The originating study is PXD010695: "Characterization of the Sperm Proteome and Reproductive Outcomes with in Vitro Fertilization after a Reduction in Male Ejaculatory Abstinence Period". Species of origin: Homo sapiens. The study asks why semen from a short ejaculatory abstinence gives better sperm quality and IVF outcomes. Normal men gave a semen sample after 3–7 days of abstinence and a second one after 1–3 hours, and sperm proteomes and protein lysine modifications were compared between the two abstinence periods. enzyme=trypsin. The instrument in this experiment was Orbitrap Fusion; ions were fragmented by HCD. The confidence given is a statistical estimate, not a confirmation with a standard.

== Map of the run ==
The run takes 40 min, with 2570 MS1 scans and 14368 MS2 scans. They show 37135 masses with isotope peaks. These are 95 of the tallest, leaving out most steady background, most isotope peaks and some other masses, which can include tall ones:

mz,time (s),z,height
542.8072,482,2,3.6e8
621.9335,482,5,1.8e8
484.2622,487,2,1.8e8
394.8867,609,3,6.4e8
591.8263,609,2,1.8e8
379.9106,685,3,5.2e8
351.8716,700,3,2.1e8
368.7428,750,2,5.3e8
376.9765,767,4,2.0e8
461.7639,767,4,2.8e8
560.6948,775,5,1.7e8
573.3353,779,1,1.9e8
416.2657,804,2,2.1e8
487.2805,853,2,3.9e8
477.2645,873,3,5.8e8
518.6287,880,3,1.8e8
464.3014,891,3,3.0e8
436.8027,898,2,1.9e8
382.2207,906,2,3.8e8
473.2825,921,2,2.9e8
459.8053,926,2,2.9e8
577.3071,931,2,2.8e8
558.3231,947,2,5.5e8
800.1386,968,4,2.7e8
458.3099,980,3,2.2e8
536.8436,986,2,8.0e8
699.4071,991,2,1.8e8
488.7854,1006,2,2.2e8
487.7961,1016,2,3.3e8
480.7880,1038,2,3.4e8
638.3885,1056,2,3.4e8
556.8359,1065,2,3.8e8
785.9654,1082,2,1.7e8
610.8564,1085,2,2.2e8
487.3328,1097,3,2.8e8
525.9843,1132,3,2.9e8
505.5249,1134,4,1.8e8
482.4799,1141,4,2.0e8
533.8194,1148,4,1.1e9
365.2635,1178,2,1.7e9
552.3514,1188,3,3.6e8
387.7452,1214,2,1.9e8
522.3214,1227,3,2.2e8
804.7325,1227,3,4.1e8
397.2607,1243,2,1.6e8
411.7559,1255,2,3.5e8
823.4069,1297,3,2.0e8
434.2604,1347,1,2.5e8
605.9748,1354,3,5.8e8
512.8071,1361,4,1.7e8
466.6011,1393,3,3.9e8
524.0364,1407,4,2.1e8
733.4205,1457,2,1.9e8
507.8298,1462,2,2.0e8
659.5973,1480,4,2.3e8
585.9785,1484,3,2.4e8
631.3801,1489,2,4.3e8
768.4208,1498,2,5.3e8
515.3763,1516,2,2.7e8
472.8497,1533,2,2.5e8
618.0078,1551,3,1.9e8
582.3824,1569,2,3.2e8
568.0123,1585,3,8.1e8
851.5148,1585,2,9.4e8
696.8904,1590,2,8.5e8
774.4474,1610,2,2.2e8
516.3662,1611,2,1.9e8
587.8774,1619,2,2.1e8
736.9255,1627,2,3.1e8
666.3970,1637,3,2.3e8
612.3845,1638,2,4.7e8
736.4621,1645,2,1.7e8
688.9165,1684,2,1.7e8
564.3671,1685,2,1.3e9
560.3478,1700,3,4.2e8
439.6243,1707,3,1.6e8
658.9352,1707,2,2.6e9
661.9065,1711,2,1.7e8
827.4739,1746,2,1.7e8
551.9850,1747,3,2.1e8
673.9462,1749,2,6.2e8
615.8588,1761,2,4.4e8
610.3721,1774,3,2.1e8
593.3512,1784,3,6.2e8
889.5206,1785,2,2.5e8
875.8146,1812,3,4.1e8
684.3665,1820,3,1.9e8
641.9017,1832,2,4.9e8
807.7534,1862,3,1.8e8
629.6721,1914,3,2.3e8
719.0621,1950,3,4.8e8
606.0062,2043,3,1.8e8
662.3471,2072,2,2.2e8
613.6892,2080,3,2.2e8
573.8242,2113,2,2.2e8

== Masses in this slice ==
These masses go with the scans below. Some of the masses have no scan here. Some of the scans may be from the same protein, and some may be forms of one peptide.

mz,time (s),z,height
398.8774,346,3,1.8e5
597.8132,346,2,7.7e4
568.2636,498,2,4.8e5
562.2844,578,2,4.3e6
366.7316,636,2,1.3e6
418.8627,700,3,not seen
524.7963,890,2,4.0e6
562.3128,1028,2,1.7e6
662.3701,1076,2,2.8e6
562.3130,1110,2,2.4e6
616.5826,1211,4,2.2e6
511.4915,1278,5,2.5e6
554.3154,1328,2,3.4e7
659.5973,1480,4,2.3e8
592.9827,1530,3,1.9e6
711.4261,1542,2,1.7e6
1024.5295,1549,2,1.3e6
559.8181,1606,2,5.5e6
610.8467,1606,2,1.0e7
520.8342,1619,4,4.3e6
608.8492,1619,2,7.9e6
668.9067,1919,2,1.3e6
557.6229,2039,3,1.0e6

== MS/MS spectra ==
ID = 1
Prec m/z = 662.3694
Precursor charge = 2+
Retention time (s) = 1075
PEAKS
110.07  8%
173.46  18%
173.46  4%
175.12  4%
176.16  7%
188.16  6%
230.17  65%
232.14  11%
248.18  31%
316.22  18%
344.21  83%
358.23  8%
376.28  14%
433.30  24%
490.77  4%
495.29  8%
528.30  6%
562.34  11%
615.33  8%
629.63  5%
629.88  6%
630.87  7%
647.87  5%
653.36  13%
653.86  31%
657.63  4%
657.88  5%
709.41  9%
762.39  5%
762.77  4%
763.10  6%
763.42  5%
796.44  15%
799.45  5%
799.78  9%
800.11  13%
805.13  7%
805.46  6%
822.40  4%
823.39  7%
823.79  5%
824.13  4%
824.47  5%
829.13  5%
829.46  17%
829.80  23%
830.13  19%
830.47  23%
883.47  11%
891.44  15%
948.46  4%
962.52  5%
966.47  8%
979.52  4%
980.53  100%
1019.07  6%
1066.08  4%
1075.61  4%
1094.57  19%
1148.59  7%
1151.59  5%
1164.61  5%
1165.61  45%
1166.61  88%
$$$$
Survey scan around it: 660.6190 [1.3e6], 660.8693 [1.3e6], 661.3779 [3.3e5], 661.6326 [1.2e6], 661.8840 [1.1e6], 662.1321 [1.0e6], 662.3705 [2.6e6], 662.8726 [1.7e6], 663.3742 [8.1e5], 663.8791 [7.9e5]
Fragment ions: {"376.28": "y1", "433.30": "y2", "562.34": "y3", "709.41": "y4", "796.44": "y5", "883.47": "y6", "980.53": "y7", "490.77": "y7 2+", "344.21": "b1", "528.30": "b3", "615.33": "b4", "762.39": "b5", "891.44": "b6", "948.46": "b7", "962.52": "y7-H2O", "316.22": "a1", "653.36": "p-H2O 2+", "653.86": "p-NH3 2+", "230.17": "cleaved tag"}
ID: [TMT6plex]-NPSSFEGK[TMT6plex]
P(correct): 99%
Protein: Lathosterol oxidase (SC5D, O75845)

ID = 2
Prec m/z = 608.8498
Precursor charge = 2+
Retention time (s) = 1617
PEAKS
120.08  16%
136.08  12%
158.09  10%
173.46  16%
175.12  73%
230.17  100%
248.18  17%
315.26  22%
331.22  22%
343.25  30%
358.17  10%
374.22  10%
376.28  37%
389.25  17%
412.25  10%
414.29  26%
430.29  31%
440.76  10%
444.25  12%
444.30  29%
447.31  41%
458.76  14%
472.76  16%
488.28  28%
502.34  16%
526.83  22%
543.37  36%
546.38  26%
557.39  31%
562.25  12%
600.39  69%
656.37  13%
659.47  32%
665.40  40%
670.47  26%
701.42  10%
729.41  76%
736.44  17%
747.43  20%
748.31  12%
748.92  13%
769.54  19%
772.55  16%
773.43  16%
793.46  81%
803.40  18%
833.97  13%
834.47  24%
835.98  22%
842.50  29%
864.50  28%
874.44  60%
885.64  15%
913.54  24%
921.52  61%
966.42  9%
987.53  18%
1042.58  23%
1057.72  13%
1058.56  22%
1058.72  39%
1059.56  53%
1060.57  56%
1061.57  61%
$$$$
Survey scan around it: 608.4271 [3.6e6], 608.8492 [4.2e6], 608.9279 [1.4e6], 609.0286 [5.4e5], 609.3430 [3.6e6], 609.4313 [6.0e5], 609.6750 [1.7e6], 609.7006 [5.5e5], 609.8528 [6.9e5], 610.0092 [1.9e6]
Fragment ions: {"175.12": "y1", "488.28": "y4", "803.40": "y6", "874.44": "y7", "343.25": "b1", "414.29": "b2", "729.41": "b4", "842.50": "b5", "913.54": "b6", "1042.58": "b7", "158.09": "y1-NH3", "358.17": "y3-NH3", "315.26": "a1", "701.42": "a4", "230.17": "cleaved tag"}
ID: [TMT6plex]-IAWEIAER
P(correct): 99%
Protein: Dynein axonemal heavy chain 10 (DNAH10, Q8IVF4)
Likely interfering peptide: [TMT6plex]-SIIGM[Oxidation]GTGAGAYILTR (3+), giving y3 389.25, b2 430.29, y4 502.34, b3 543.37, b4 600.39, y5 665.40, y6 736.44, b5 747.43, y7 793.46, y8 864.50, y9 921.52

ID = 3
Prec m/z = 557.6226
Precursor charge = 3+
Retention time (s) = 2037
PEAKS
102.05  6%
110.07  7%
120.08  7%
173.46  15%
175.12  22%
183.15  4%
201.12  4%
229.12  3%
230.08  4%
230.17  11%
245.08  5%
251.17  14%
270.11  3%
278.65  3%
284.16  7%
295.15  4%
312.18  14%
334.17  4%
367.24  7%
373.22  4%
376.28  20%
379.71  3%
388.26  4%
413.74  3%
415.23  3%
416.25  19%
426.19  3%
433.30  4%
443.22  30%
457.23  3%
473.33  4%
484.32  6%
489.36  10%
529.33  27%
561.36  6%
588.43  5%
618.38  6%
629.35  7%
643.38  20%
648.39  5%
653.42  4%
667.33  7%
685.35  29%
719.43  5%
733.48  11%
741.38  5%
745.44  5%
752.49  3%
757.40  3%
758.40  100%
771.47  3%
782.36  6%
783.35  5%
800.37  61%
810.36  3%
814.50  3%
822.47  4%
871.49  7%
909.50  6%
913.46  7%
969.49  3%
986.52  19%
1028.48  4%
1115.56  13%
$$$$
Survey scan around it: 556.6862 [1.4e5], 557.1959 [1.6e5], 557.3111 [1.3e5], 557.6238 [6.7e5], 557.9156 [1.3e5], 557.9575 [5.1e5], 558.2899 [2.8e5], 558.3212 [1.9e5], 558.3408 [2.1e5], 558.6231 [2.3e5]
Fragment ions: {"175.12": "y1", "312.18": "y2", "443.22": "y3", "278.65": "y4 2+", "685.35": "y5", "800.37": "y6", "913.46": "y7", "457.23": "y7 2+", "1028.48": "y8", "416.25": "b1", "529.33": "b2", "643.38": "b3", "758.40": "b4", "871.49": "b5", "986.52": "b6", "1115.56": "b7", "295.15": "y2-NH3", "426.19": "y3-NH3", "667.33": "y5-H2O", "334.17": "y5-H2O 2+", "782.36": "y6-H2O", "783.35": "y6-NH3", "741.38": "b4-NH3", "969.49": "b6-NH3", "388.26": "a1", "201.12": "DL-CO internal", "229.12": "DL internal", "230.08": "ND internal", "245.08": "DE internal", "102.05": "imm E", "110.07": "imm H", "230.17": "cleaved tag"}
ID: [TMT6plex]-WLNDLDELMHR
P(correct): 99%
Protein: Dynein axonemal heavy chain 10 (DNAH10, Q8IVF4)

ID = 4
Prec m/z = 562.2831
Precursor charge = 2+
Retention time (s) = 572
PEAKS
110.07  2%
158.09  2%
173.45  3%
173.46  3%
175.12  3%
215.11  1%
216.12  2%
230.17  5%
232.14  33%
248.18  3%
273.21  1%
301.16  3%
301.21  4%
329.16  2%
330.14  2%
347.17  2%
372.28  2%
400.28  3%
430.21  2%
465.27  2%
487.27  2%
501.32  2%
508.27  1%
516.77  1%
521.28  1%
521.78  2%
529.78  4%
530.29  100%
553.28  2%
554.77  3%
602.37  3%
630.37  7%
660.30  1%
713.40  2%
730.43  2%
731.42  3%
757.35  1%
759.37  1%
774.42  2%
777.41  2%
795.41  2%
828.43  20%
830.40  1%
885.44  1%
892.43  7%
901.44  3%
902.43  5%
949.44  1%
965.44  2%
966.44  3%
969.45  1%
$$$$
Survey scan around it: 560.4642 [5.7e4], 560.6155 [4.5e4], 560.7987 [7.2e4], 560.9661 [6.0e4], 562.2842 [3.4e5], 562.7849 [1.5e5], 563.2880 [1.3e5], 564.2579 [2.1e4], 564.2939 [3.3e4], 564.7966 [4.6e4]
Fragment ions: {"175.12": "y1", "232.14": "y2", "347.17": "y3", "301.21": "b1", "400.28": "b2", "501.32": "b3", "630.37": "b4", "777.41": "b5", "892.43": "b6", "949.44": "b7", "158.09": "y1-NH3", "215.11": "y2-NH3", "329.16": "y3-H2O", "330.14": "y3-NH3", "430.21": "y4-CH4SO", "660.30": "y6-CH4SO", "759.37": "y7-CH4SO", "713.40": "b5-CH4SO", "828.43": "b6-CH4SO", "273.21": "a1", "372.28": "a2", "602.37": "a4", "530.29": "p-CH4SO 2+", "553.28": "p-H2O 2+", "230.17": "cleaved tag"}
ID: [TMT6plex]-AVTEM[Oxidation]N[Deamidated]GR
P(correct): 99%
Protein: Polyadenylate-binding protein 1 (PABPC1, P11940) (or a close relative)

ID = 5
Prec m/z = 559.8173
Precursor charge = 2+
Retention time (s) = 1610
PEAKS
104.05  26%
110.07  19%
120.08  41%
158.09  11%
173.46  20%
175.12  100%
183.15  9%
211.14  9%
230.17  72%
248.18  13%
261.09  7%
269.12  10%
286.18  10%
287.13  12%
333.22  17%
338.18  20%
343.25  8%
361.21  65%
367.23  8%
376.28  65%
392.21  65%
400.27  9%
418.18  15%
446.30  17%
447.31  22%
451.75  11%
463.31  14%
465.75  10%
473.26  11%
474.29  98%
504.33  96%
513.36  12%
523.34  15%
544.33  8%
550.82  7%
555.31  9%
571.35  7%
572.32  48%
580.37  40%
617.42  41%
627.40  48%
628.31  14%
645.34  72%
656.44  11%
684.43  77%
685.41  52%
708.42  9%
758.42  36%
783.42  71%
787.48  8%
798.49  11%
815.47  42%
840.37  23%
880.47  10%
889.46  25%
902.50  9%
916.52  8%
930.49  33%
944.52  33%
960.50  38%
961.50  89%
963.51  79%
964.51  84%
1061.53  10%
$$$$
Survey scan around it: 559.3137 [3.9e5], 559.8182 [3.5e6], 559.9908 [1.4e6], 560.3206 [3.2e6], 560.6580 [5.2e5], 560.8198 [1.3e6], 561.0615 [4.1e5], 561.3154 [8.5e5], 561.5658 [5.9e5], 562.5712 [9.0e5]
Fragment ions: {"175.12": "y1", "645.34": "y5", "758.42": "y6", "361.21": "b1", "474.29": "b2", "571.35": "b3", "684.43": "b4", "815.47": "b5", "944.52": "b6", "158.09": "y1-NH3", "287.13": "y2-NH3", "418.18": "y3-NH3", "628.31": "y5-NH3", "333.22": "a1", "446.30": "a2", "656.44": "a4", "787.48": "a5", "916.52": "a6", "550.82": "p-H2O 2+", "104.05": "imm M", "230.17": "cleaved tag"}
ID: [TMT6plex]-MIPLMER
P(correct): 99%
Protein: Dynein axonemal heavy chain 10 (DNAH10, Q8IVF4)
Likely interfering peptide: [TMT6plex]-ENVLIGDGAGFK[TMT6plex] (3+), giving y1 376.28, b2 473.26, y2 523.34, b3 572.32, y3 580.37, b4 685.41, y5 708.42, b5 798.49, y7 880.47

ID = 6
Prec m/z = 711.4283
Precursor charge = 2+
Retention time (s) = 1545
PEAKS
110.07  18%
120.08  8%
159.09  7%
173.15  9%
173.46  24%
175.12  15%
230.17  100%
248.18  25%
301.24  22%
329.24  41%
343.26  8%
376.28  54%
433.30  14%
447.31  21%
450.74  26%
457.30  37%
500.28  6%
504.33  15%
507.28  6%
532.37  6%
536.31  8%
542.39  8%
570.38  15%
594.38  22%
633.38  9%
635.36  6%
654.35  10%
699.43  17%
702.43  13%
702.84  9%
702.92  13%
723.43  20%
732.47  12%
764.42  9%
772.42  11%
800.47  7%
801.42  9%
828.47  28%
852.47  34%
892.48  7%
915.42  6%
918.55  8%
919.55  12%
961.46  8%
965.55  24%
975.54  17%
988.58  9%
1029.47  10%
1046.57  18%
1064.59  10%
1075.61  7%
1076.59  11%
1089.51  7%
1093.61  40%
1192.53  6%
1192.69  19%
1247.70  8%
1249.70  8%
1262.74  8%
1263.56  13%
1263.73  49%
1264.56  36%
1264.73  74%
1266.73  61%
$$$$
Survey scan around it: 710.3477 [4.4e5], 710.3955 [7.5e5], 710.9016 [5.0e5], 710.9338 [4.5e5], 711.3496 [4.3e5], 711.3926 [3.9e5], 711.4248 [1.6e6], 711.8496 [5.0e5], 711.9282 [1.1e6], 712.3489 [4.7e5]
Fragment ions: {"376.28": "y1", "447.31": "y2", "594.38": "y3", "723.43": "y4", "852.47": "y5", "965.55": "y6", "1093.61": "y7", "329.24": "b1", "457.30": "b2", "570.38": "b3", "699.43": "b4", "828.47": "b5", "975.54": "b6", "1046.57": "b7", "1075.61": "y7-H2O", "1076.59": "y7-NH3", "301.24": "a1", "542.39": "a3", "800.47": "a5", "120.08": "imm F", "230.17": "cleaved tag"}
ID: [TMT6plex]-VQIEEFAK[TMT6plex]
P(correct): 99%
Protein: Dynein axonemal heavy chain 10 (DNAH10, Q8IVF4)

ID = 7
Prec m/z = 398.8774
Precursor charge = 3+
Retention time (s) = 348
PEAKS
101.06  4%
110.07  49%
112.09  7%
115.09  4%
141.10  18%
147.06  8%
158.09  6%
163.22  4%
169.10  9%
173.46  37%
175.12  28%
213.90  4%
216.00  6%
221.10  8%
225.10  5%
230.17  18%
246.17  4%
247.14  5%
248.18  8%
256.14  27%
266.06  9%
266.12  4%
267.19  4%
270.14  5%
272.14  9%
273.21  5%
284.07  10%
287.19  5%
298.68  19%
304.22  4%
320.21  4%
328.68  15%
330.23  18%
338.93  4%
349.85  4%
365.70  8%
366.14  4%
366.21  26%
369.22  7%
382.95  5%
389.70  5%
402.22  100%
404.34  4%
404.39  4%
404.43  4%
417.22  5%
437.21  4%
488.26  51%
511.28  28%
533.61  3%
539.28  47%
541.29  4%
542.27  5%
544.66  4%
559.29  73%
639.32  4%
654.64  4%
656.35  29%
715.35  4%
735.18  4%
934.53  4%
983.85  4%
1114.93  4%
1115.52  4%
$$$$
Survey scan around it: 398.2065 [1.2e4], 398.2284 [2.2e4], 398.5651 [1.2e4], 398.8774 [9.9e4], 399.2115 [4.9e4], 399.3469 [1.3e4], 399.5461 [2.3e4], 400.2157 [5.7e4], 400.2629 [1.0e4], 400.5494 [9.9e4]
Fragment ions: {"175.12": "y1", "417.22": "y3", "488.26": "y4", "559.29": "y5", "656.35": "y6", "328.68": "y6 2+", "287.19": "b1", "402.22": "b2", "539.28": "b3", "270.14": "b3 2+", "389.70": "b6 2+", "158.09": "y1-NH3", "272.14": "y2-NH3", "542.27": "y5-NH3", "639.32": "y6-NH3", "511.28": "a3", "141.10": "PA-CO internal", "169.10": "PA internal", "110.07": "imm H", "112.09": "imm R-NH3", "230.17": "cleaved tag"}
ID: [TMT6plex]-GDHPAAQNR
P(correct): 99%
Protein: Protoporphyrinogen oxidase (PPOX, P50336)

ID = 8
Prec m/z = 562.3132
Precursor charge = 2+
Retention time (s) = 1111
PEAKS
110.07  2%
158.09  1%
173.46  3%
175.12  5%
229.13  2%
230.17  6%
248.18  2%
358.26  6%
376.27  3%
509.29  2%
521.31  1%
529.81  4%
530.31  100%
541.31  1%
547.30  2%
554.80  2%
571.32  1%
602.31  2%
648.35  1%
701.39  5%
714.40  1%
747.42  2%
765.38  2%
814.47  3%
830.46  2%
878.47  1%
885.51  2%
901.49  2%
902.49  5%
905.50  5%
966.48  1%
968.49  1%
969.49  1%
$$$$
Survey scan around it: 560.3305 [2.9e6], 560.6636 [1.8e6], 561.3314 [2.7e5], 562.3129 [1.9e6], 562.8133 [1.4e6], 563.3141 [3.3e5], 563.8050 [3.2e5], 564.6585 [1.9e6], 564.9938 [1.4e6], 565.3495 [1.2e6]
Fragment ions: {"175.12": "y1", "547.30": "y5", "648.35": "y6", "747.42": "y7", "765.38": "b5", "878.47": "b6", "158.09": "y1-NH3", "229.13": "y2-NH3", "701.39": "b5-CH4SO", "814.47": "b6-CH4SO", "885.51": "b7-CH4SO", "530.31": "p-CH4SO 2+", "230.17": "cleaved tag"}
ID: [TMT6plex]-M[Oxidation]VTMGIAR
P(correct): 90%
Protein: Golgi-associated RAB2 interactor protein 4 (GARIN4, Q8IYT1)

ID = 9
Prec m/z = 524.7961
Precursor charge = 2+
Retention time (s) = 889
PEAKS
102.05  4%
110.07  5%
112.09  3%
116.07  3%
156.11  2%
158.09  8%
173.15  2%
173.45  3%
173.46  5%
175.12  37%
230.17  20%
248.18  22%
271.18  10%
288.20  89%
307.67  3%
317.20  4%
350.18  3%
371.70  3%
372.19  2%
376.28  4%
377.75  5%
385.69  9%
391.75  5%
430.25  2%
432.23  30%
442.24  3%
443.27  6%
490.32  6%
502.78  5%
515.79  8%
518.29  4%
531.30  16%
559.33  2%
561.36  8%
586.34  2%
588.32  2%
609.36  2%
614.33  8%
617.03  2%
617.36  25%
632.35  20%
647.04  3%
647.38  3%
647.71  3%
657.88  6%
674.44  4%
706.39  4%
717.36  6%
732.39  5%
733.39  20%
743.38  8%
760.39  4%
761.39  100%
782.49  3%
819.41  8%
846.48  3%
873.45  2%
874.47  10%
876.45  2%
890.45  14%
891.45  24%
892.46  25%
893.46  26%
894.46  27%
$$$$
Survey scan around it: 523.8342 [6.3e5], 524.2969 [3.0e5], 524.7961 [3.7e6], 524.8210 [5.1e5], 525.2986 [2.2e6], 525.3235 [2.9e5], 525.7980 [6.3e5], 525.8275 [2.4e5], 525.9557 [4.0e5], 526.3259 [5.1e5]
Fragment ions: {"175.12": "y1", "288.20": "y2", "518.29": "y4", "617.36": "y5", "732.39": "y6", "317.20": "b1", "432.23": "b2", "531.30": "b3", "632.35": "b4", "761.39": "b5", "874.47": "b6", "158.09": "y1-NH3", "271.18": "y2-NH3", "614.33": "b4-H2O", "743.38": "b5-H2O", "733.39": "a5", "846.48": "a6", "515.79": "p-H2O 2+", "102.05": "imm E", "112.09": "imm R-NH3", "230.17": "cleaved tag"}
ID: [TMT6plex]-SDVTEIR
P(correct): 99%
Protein: Dynein axonemal heavy chain 10 (DNAH10, Q8IVF4)

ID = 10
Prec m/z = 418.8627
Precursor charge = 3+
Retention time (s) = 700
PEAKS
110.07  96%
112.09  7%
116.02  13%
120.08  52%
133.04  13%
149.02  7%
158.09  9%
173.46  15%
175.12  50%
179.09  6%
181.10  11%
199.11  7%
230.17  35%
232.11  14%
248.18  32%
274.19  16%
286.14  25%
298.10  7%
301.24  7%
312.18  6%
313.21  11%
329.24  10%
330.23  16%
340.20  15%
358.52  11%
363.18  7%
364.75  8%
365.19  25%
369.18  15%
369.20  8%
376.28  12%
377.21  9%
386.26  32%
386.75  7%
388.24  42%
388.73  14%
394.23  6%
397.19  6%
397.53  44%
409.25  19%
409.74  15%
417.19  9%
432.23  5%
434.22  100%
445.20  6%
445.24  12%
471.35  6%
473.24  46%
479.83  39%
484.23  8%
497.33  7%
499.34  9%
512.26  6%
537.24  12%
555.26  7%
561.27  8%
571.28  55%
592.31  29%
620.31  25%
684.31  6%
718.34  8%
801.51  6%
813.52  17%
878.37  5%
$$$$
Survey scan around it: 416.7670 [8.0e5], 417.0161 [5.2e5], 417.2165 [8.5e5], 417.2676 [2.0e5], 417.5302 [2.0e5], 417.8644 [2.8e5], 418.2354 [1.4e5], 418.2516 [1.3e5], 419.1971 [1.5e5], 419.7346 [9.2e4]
Fragment ions: {"175.12": "y1", "274.19": "y2", "434.22": "y3", "571.28": "y4", "286.14": "y4 2+", "718.34": "y5", "878.37": "y6", "377.21": "b1", "537.24": "b2", "684.31": "b3", "158.09": "y1-NH3", "417.19": "y3-NH3", "473.24": "b2-CH4SO", "620.31": "b3-CH4SO", "397.53": "p-CH4SO 3+", "110.07": "imm H", "112.09": "imm R-NH3", "120.08": "imm F", "133.04": "imm C(cam)", "230.17": "cleaved tag"}
ID: [TMT6plex]-M[Oxidation]C[Carbamidomethyl]FHC[Carbamidomethyl]VR
P(correct): 99%
Protein: Dynein axonemal heavy chain 10 (DNAH10, Q8IVF4)

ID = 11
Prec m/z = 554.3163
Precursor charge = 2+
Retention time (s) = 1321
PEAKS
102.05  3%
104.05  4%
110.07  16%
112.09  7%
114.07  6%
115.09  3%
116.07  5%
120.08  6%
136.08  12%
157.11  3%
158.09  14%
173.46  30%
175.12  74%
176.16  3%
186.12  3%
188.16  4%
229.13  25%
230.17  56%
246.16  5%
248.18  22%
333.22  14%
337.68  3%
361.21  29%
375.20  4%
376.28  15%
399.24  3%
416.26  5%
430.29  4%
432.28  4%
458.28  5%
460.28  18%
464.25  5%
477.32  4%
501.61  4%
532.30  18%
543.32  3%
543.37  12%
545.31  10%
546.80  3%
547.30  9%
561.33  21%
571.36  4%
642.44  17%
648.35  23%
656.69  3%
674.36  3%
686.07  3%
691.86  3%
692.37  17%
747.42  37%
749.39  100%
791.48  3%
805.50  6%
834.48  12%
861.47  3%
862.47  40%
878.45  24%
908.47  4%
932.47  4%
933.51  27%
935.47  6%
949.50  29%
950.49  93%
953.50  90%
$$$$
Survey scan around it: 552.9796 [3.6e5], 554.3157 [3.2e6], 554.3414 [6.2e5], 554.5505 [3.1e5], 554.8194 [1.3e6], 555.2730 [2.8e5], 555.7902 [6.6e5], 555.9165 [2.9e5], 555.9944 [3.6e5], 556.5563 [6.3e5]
Compared with scan 8, this peptide measures about 15.99 Da lighter. Recurring here: scan 8's y1, y5, y6 and y7. Moved by the same mass: that scan's b5 to 749.39, b6 to 862.47.
Fragment ions: {"175.12": "y1", "246.16": "y2", "416.26": "y4", "547.30": "y5", "648.35": "y6", "747.42": "y7", "361.21": "b1", "460.28": "b2", "561.33": "b3", "692.37": "b4", "749.39": "b5", "862.47": "b6", "933.51": "b7", "157.11": "y1-H2O", "158.09": "y1-NH3", "229.13": "y2-NH3", "399.24": "y4-NH3", "543.32": "b3-H2O", "674.36": "b4-H2O", "333.22": "a1", "432.28": "a2", "834.48": "a6", "545.31": "p-H2O 2+", "104.05": "imm M", "112.09": "imm R-NH3", "230.17": "cleaved tag"}
ID: [TMT6plex]-MVTMGIAR
P(correct): 99%
Protein: Golgi-associated RAB2 interactor protein 4 (GARIN4, Q8IYT1)

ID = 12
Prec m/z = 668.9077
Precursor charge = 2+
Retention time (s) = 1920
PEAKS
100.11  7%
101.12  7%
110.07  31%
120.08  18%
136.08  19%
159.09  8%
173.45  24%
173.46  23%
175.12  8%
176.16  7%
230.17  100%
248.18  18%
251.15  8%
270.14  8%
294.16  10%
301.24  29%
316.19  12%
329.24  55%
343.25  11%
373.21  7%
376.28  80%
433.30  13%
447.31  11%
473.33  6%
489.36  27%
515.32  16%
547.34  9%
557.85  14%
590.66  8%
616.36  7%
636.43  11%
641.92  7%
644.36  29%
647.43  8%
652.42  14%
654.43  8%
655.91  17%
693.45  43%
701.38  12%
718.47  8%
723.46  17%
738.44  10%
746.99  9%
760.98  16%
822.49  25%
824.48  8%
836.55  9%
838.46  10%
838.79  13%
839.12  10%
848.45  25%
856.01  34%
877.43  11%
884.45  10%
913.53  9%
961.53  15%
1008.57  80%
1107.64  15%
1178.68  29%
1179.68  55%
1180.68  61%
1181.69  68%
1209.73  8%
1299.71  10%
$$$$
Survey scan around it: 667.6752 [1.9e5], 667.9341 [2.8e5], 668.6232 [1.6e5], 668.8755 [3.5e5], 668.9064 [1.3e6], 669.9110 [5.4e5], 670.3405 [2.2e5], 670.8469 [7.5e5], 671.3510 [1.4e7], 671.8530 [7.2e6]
Fragment ions: {"376.28": "y1", "489.36": "y2", "636.43": "y3", "693.45": "y4", "822.49": "y5", "1008.57": "y6", "329.24": "b1", "515.32": "b2", "644.36": "b3", "701.38": "b4", "848.45": "b5", "961.53": "b6", "301.24": "a1", "616.36": "a3", "120.08": "imm F", "159.09": "imm W", "230.17": "cleaved tag"}
ID: [TMT6plex]-VWEGFIK[TMT6plex]
P(correct): 99%
Protein: Symplekin (SYMPK, Q92797)

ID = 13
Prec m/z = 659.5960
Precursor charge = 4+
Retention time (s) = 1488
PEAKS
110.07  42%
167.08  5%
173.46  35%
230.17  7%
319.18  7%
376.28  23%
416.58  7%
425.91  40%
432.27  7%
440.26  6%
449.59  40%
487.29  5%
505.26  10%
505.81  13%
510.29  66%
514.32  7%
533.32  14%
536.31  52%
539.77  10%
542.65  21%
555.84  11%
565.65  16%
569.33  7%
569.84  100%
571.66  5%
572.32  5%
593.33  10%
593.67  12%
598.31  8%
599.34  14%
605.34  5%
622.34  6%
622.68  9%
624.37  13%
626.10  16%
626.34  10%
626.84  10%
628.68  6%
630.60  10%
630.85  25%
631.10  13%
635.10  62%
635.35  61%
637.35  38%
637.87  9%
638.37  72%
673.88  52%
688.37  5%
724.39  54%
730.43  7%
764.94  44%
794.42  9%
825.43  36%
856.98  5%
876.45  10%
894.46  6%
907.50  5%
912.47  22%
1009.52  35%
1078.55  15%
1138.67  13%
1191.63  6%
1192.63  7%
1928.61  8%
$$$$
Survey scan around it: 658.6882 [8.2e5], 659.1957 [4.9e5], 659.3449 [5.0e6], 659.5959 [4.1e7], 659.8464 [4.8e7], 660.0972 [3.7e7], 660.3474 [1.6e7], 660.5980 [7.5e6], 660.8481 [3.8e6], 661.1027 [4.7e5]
Fragment ions: nothing assigned
ID: no peptide assigned

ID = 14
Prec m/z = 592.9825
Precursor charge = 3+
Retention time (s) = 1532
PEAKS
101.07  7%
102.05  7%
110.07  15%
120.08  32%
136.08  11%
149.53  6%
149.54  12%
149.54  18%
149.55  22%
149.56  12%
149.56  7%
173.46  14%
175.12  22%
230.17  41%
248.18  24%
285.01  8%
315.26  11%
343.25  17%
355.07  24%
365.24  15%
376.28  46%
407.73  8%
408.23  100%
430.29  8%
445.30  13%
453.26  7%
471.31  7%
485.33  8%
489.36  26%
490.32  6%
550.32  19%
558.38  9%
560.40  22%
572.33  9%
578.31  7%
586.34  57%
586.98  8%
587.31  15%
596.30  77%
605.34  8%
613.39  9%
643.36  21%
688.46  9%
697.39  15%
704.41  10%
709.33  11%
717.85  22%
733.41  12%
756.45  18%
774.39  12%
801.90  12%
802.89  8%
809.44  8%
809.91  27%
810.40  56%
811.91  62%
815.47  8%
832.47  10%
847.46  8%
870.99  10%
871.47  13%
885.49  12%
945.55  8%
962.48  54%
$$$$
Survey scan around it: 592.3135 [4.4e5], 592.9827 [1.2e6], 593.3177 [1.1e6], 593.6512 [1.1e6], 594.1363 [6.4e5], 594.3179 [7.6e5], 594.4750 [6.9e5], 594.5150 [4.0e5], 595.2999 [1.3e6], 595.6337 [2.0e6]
Fragment ions: nothing assigned
ID: unassigned

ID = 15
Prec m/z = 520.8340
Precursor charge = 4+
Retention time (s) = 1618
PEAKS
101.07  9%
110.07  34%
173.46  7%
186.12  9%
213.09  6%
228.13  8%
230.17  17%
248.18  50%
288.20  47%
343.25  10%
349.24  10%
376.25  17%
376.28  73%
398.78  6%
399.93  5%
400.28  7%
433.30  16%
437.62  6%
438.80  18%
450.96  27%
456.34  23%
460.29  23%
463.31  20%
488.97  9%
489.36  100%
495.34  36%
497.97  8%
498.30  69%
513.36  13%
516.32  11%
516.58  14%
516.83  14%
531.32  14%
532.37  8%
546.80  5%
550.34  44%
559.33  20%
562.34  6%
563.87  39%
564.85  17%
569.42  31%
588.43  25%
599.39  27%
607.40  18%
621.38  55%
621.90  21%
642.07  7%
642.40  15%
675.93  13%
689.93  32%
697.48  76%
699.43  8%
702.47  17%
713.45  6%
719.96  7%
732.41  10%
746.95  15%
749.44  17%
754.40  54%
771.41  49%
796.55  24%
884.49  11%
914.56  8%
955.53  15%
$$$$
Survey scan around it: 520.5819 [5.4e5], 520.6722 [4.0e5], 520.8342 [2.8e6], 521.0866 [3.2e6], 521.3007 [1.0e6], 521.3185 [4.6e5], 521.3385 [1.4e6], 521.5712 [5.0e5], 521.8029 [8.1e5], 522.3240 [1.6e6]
Fragment ions: {"376.28": "y1", "343.25": "b1", "456.34": "b2", "569.42": "b3", "796.55": "b5", "516.58": "p-NH3 4+", "101.07": "imm Q", "230.17": "cleaved tag", "516.83": "p-NH3 4+ iso1"}
ID: [TMT6plex]-ILINLM[Oxidation]K[TMT6plex]YLQK[TMT6plex]
P(correct): 35%
Protein: Dynein axonemal heavy chain 10 (DNAH10, Q8IVF4), if the peptide is right

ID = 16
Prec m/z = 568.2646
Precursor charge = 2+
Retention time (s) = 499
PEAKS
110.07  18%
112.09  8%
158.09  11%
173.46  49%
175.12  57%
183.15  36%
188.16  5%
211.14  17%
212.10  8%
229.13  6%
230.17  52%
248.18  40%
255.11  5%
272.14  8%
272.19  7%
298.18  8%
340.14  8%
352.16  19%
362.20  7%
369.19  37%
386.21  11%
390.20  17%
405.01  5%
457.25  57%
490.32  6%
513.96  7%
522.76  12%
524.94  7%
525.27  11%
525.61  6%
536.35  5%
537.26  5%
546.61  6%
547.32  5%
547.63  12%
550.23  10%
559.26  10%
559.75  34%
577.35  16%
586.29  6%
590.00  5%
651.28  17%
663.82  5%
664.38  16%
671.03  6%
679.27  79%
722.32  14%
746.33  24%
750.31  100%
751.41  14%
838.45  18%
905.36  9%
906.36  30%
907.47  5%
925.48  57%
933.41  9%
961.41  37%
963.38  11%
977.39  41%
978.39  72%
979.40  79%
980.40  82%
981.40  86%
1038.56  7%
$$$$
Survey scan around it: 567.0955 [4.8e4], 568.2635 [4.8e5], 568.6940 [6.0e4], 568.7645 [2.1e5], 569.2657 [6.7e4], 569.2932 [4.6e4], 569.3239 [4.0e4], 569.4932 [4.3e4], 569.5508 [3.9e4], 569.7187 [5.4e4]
Fragment ions: {"175.12": "y1", "386.21": "y3", "457.25": "y4", "229.13": "y4 2+", "586.29": "y5", "746.33": "y6", "390.20": "b1", "550.23": "b2", "679.27": "b3", "750.31": "b4", "961.41": "b6", "158.09": "y1-NH3", "272.14": "y2-NH3", "369.19": "y3-NH3", "362.20": "a1", "651.28": "a3", "722.32": "a4", "933.41": "a6", "559.26": "p-H2O 2+", "559.75": "p-NH3 2+", "112.09": "imm R-NH3", "230.17": "cleaved tag"}
ID: [TMT6plex]-C[Carbamidomethyl]C[Carbamidomethyl]EAPNR
P(correct): 98%
Protein: Dynein axonemal heavy chain 10 (DNAH10, Q8IVF4)

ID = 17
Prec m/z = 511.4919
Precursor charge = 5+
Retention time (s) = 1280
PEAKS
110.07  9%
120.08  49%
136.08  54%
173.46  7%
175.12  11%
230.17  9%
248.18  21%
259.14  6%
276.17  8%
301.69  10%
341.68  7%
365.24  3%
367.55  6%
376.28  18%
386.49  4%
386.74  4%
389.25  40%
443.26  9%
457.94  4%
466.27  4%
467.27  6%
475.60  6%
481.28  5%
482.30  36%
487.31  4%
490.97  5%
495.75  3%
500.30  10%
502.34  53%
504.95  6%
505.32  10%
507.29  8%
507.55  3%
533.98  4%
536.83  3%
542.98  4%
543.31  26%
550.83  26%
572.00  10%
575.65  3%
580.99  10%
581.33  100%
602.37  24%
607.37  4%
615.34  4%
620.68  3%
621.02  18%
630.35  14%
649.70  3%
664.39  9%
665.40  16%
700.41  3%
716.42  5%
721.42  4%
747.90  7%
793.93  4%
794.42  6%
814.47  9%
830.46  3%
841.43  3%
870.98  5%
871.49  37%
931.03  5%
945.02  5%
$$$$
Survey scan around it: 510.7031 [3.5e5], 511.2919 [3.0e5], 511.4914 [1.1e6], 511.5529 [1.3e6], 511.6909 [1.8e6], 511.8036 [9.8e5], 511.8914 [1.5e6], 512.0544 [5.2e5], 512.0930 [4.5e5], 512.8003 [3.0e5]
Fragment ions: nothing assigned
ID: unidentified

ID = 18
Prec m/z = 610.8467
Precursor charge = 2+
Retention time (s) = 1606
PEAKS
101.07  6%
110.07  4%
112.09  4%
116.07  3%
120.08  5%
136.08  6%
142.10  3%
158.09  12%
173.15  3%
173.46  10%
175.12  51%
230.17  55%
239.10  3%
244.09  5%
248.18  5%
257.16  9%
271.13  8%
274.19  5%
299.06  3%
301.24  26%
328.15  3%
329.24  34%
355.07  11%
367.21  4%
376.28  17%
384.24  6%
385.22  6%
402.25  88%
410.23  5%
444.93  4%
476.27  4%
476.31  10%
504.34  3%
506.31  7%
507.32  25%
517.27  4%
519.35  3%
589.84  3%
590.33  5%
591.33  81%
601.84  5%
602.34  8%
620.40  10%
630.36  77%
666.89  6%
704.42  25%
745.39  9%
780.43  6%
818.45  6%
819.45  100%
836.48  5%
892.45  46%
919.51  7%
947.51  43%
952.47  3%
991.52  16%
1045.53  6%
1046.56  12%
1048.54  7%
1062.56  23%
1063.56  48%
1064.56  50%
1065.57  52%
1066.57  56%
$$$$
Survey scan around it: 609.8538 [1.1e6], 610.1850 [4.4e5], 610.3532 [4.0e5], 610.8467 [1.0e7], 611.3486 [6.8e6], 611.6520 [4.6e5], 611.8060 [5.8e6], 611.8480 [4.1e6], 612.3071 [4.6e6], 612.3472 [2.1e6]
Fragment ions: {"175.12": "y1", "274.19": "y2", "402.25": "y3", "517.27": "y4", "630.36": "y5", "745.39": "y6", "892.45": "y7", "329.24": "b1", "476.31": "b2", "591.33": "b3", "704.42": "b4", "819.45": "b5", "947.51": "b6", "158.09": "y1-NH3", "257.16": "y2-NH3", "384.24": "y3-H2O", "385.22": "y3-NH3", "301.24": "a1", "919.51": "a6", "601.84": "p-H2O 2+", "244.09": "DQ internal", "101.07": "imm Q", "112.09": "imm R-NH3", "120.08": "imm F", "230.17": "cleaved tag", "602.34": "p-H2O 2+ iso1"}
ID: [TMT6plex]-VFDLDQVR
P(correct): 99%
Protein: Dynein axonemal heavy chain 10 (DNAH10, Q8IVF4)

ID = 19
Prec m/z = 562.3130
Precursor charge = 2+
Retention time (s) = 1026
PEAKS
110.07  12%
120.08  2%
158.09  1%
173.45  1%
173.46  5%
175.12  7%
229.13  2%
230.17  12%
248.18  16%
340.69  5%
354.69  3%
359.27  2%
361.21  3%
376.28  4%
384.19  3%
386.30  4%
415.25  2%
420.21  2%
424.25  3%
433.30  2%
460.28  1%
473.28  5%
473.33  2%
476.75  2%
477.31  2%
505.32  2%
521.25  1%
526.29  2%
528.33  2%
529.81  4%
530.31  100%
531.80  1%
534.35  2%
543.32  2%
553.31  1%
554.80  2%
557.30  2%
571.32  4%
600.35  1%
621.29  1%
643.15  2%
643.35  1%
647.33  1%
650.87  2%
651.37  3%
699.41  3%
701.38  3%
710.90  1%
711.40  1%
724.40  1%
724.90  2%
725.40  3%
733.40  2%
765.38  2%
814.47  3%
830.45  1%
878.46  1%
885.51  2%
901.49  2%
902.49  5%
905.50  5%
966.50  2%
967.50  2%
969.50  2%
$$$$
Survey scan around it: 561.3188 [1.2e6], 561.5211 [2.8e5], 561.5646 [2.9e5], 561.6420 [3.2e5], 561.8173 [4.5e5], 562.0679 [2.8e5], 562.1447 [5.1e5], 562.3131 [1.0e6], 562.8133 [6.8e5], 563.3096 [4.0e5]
The same precursor as scan 8. A modification may sit on another residue here, which would move the fragments between the two sites. Shared peaks include scan 8's b5, b6 and y1.
Fragment ions: {"175.12": "y1", "361.21": "b1", "460.28": "b2", "765.38": "b5", "878.46": "b6", "158.09": "y1-NH3", "229.13": "y2-NH3", "600.35": "y6-CH4SO", "699.41": "y7-CH4SO", "701.38": "b5-CH4SO", "814.47": "b6-CH4SO", "885.51": "b7-CH4SO", "530.31": "p-CH4SO 2+", "553.31": "p-H2O 2+", "230.17": "cleaved tag"}
ID: [TMT6plex]-MVTM[Oxidation]GIAR
P(correct): 90%
Protein: Golgi-associated RAB2 interactor protein 4 (GARIN4, Q8IYT1)

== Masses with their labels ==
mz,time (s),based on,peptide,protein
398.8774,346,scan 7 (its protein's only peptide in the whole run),[TMT6plex]-GDHPAAQNR,PPOX (rests on one peptide)
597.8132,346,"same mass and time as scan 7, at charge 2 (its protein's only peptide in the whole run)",[TMT6plex]-GDHPAAQNR,PPOX (rests on one peptide)
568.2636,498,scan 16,[TMT6plex]-C[Carbamidomethyl]C[Carbamidomethyl]EAPNR,DNAH10
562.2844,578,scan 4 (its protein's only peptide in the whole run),[TMT6plex]-AVTEM[Oxidation]N[Deamidated]GR,PABPC1 (or a close relative) (rests on one peptide)
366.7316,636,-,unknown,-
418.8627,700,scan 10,[TMT6plex]-M[Oxidation]C[Carbamidomethyl]FHC[Carbamidomethyl]VR,DNAH10
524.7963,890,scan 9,[TMT6plex]-SDVTEIR,DNAH10
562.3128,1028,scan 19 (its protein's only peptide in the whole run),[TMT6plex]-MVTM[Oxidation]GIAR,GARIN4 (rests on one peptide)
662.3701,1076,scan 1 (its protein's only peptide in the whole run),[TMT6plex]-NPSSFEGK[TMT6plex],SC5D (rests on one peptide)
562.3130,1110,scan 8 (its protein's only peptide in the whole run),[TMT6plex]-M[Oxidation]VTMGIAR,GARIN4 (rests on one peptide)
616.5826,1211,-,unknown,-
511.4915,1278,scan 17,unknown,-
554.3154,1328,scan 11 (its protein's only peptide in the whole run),[TMT6plex]-MVTMGIAR,GARIN4 (rests on one peptide)
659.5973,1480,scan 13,unknown,-
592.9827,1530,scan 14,unknown,-
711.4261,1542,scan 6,[TMT6plex]-VQIEEFAK[TMT6plex],DNAH10
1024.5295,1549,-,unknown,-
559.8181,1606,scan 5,[TMT6plex]-MIPLMER,DNAH10
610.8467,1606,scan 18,[TMT6plex]-VFDLDQVR,DNAH10
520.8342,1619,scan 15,[TMT6plex]-ILINLM[Oxidation]K[TMT6plex]YLQK[TMT6plex] (only a guess),"DNAH10, if the peptide is right"
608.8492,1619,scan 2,[TMT6plex]-IAWEIAER,DNAH10
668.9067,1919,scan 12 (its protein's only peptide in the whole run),[TMT6plex]-VWEGFIK[TMT6plex],SYMPK (rests on one peptide)
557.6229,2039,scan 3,[TMT6plex]-WLNDLDELMHR,DNAH10

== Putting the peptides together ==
- Scans 2, 3, 5, 6, 9, 10, 16 and 18: 8 peptides of Dynein axonemal heavy chain 10 (DNAH10, Q8IVF4). These scans cover residues 387-401, 917-923, 1192-1199, 1530-1536, 3148-3154, 3334-3344 and 4214-4221 of its 4471 residues. Scan 15 may belong here too.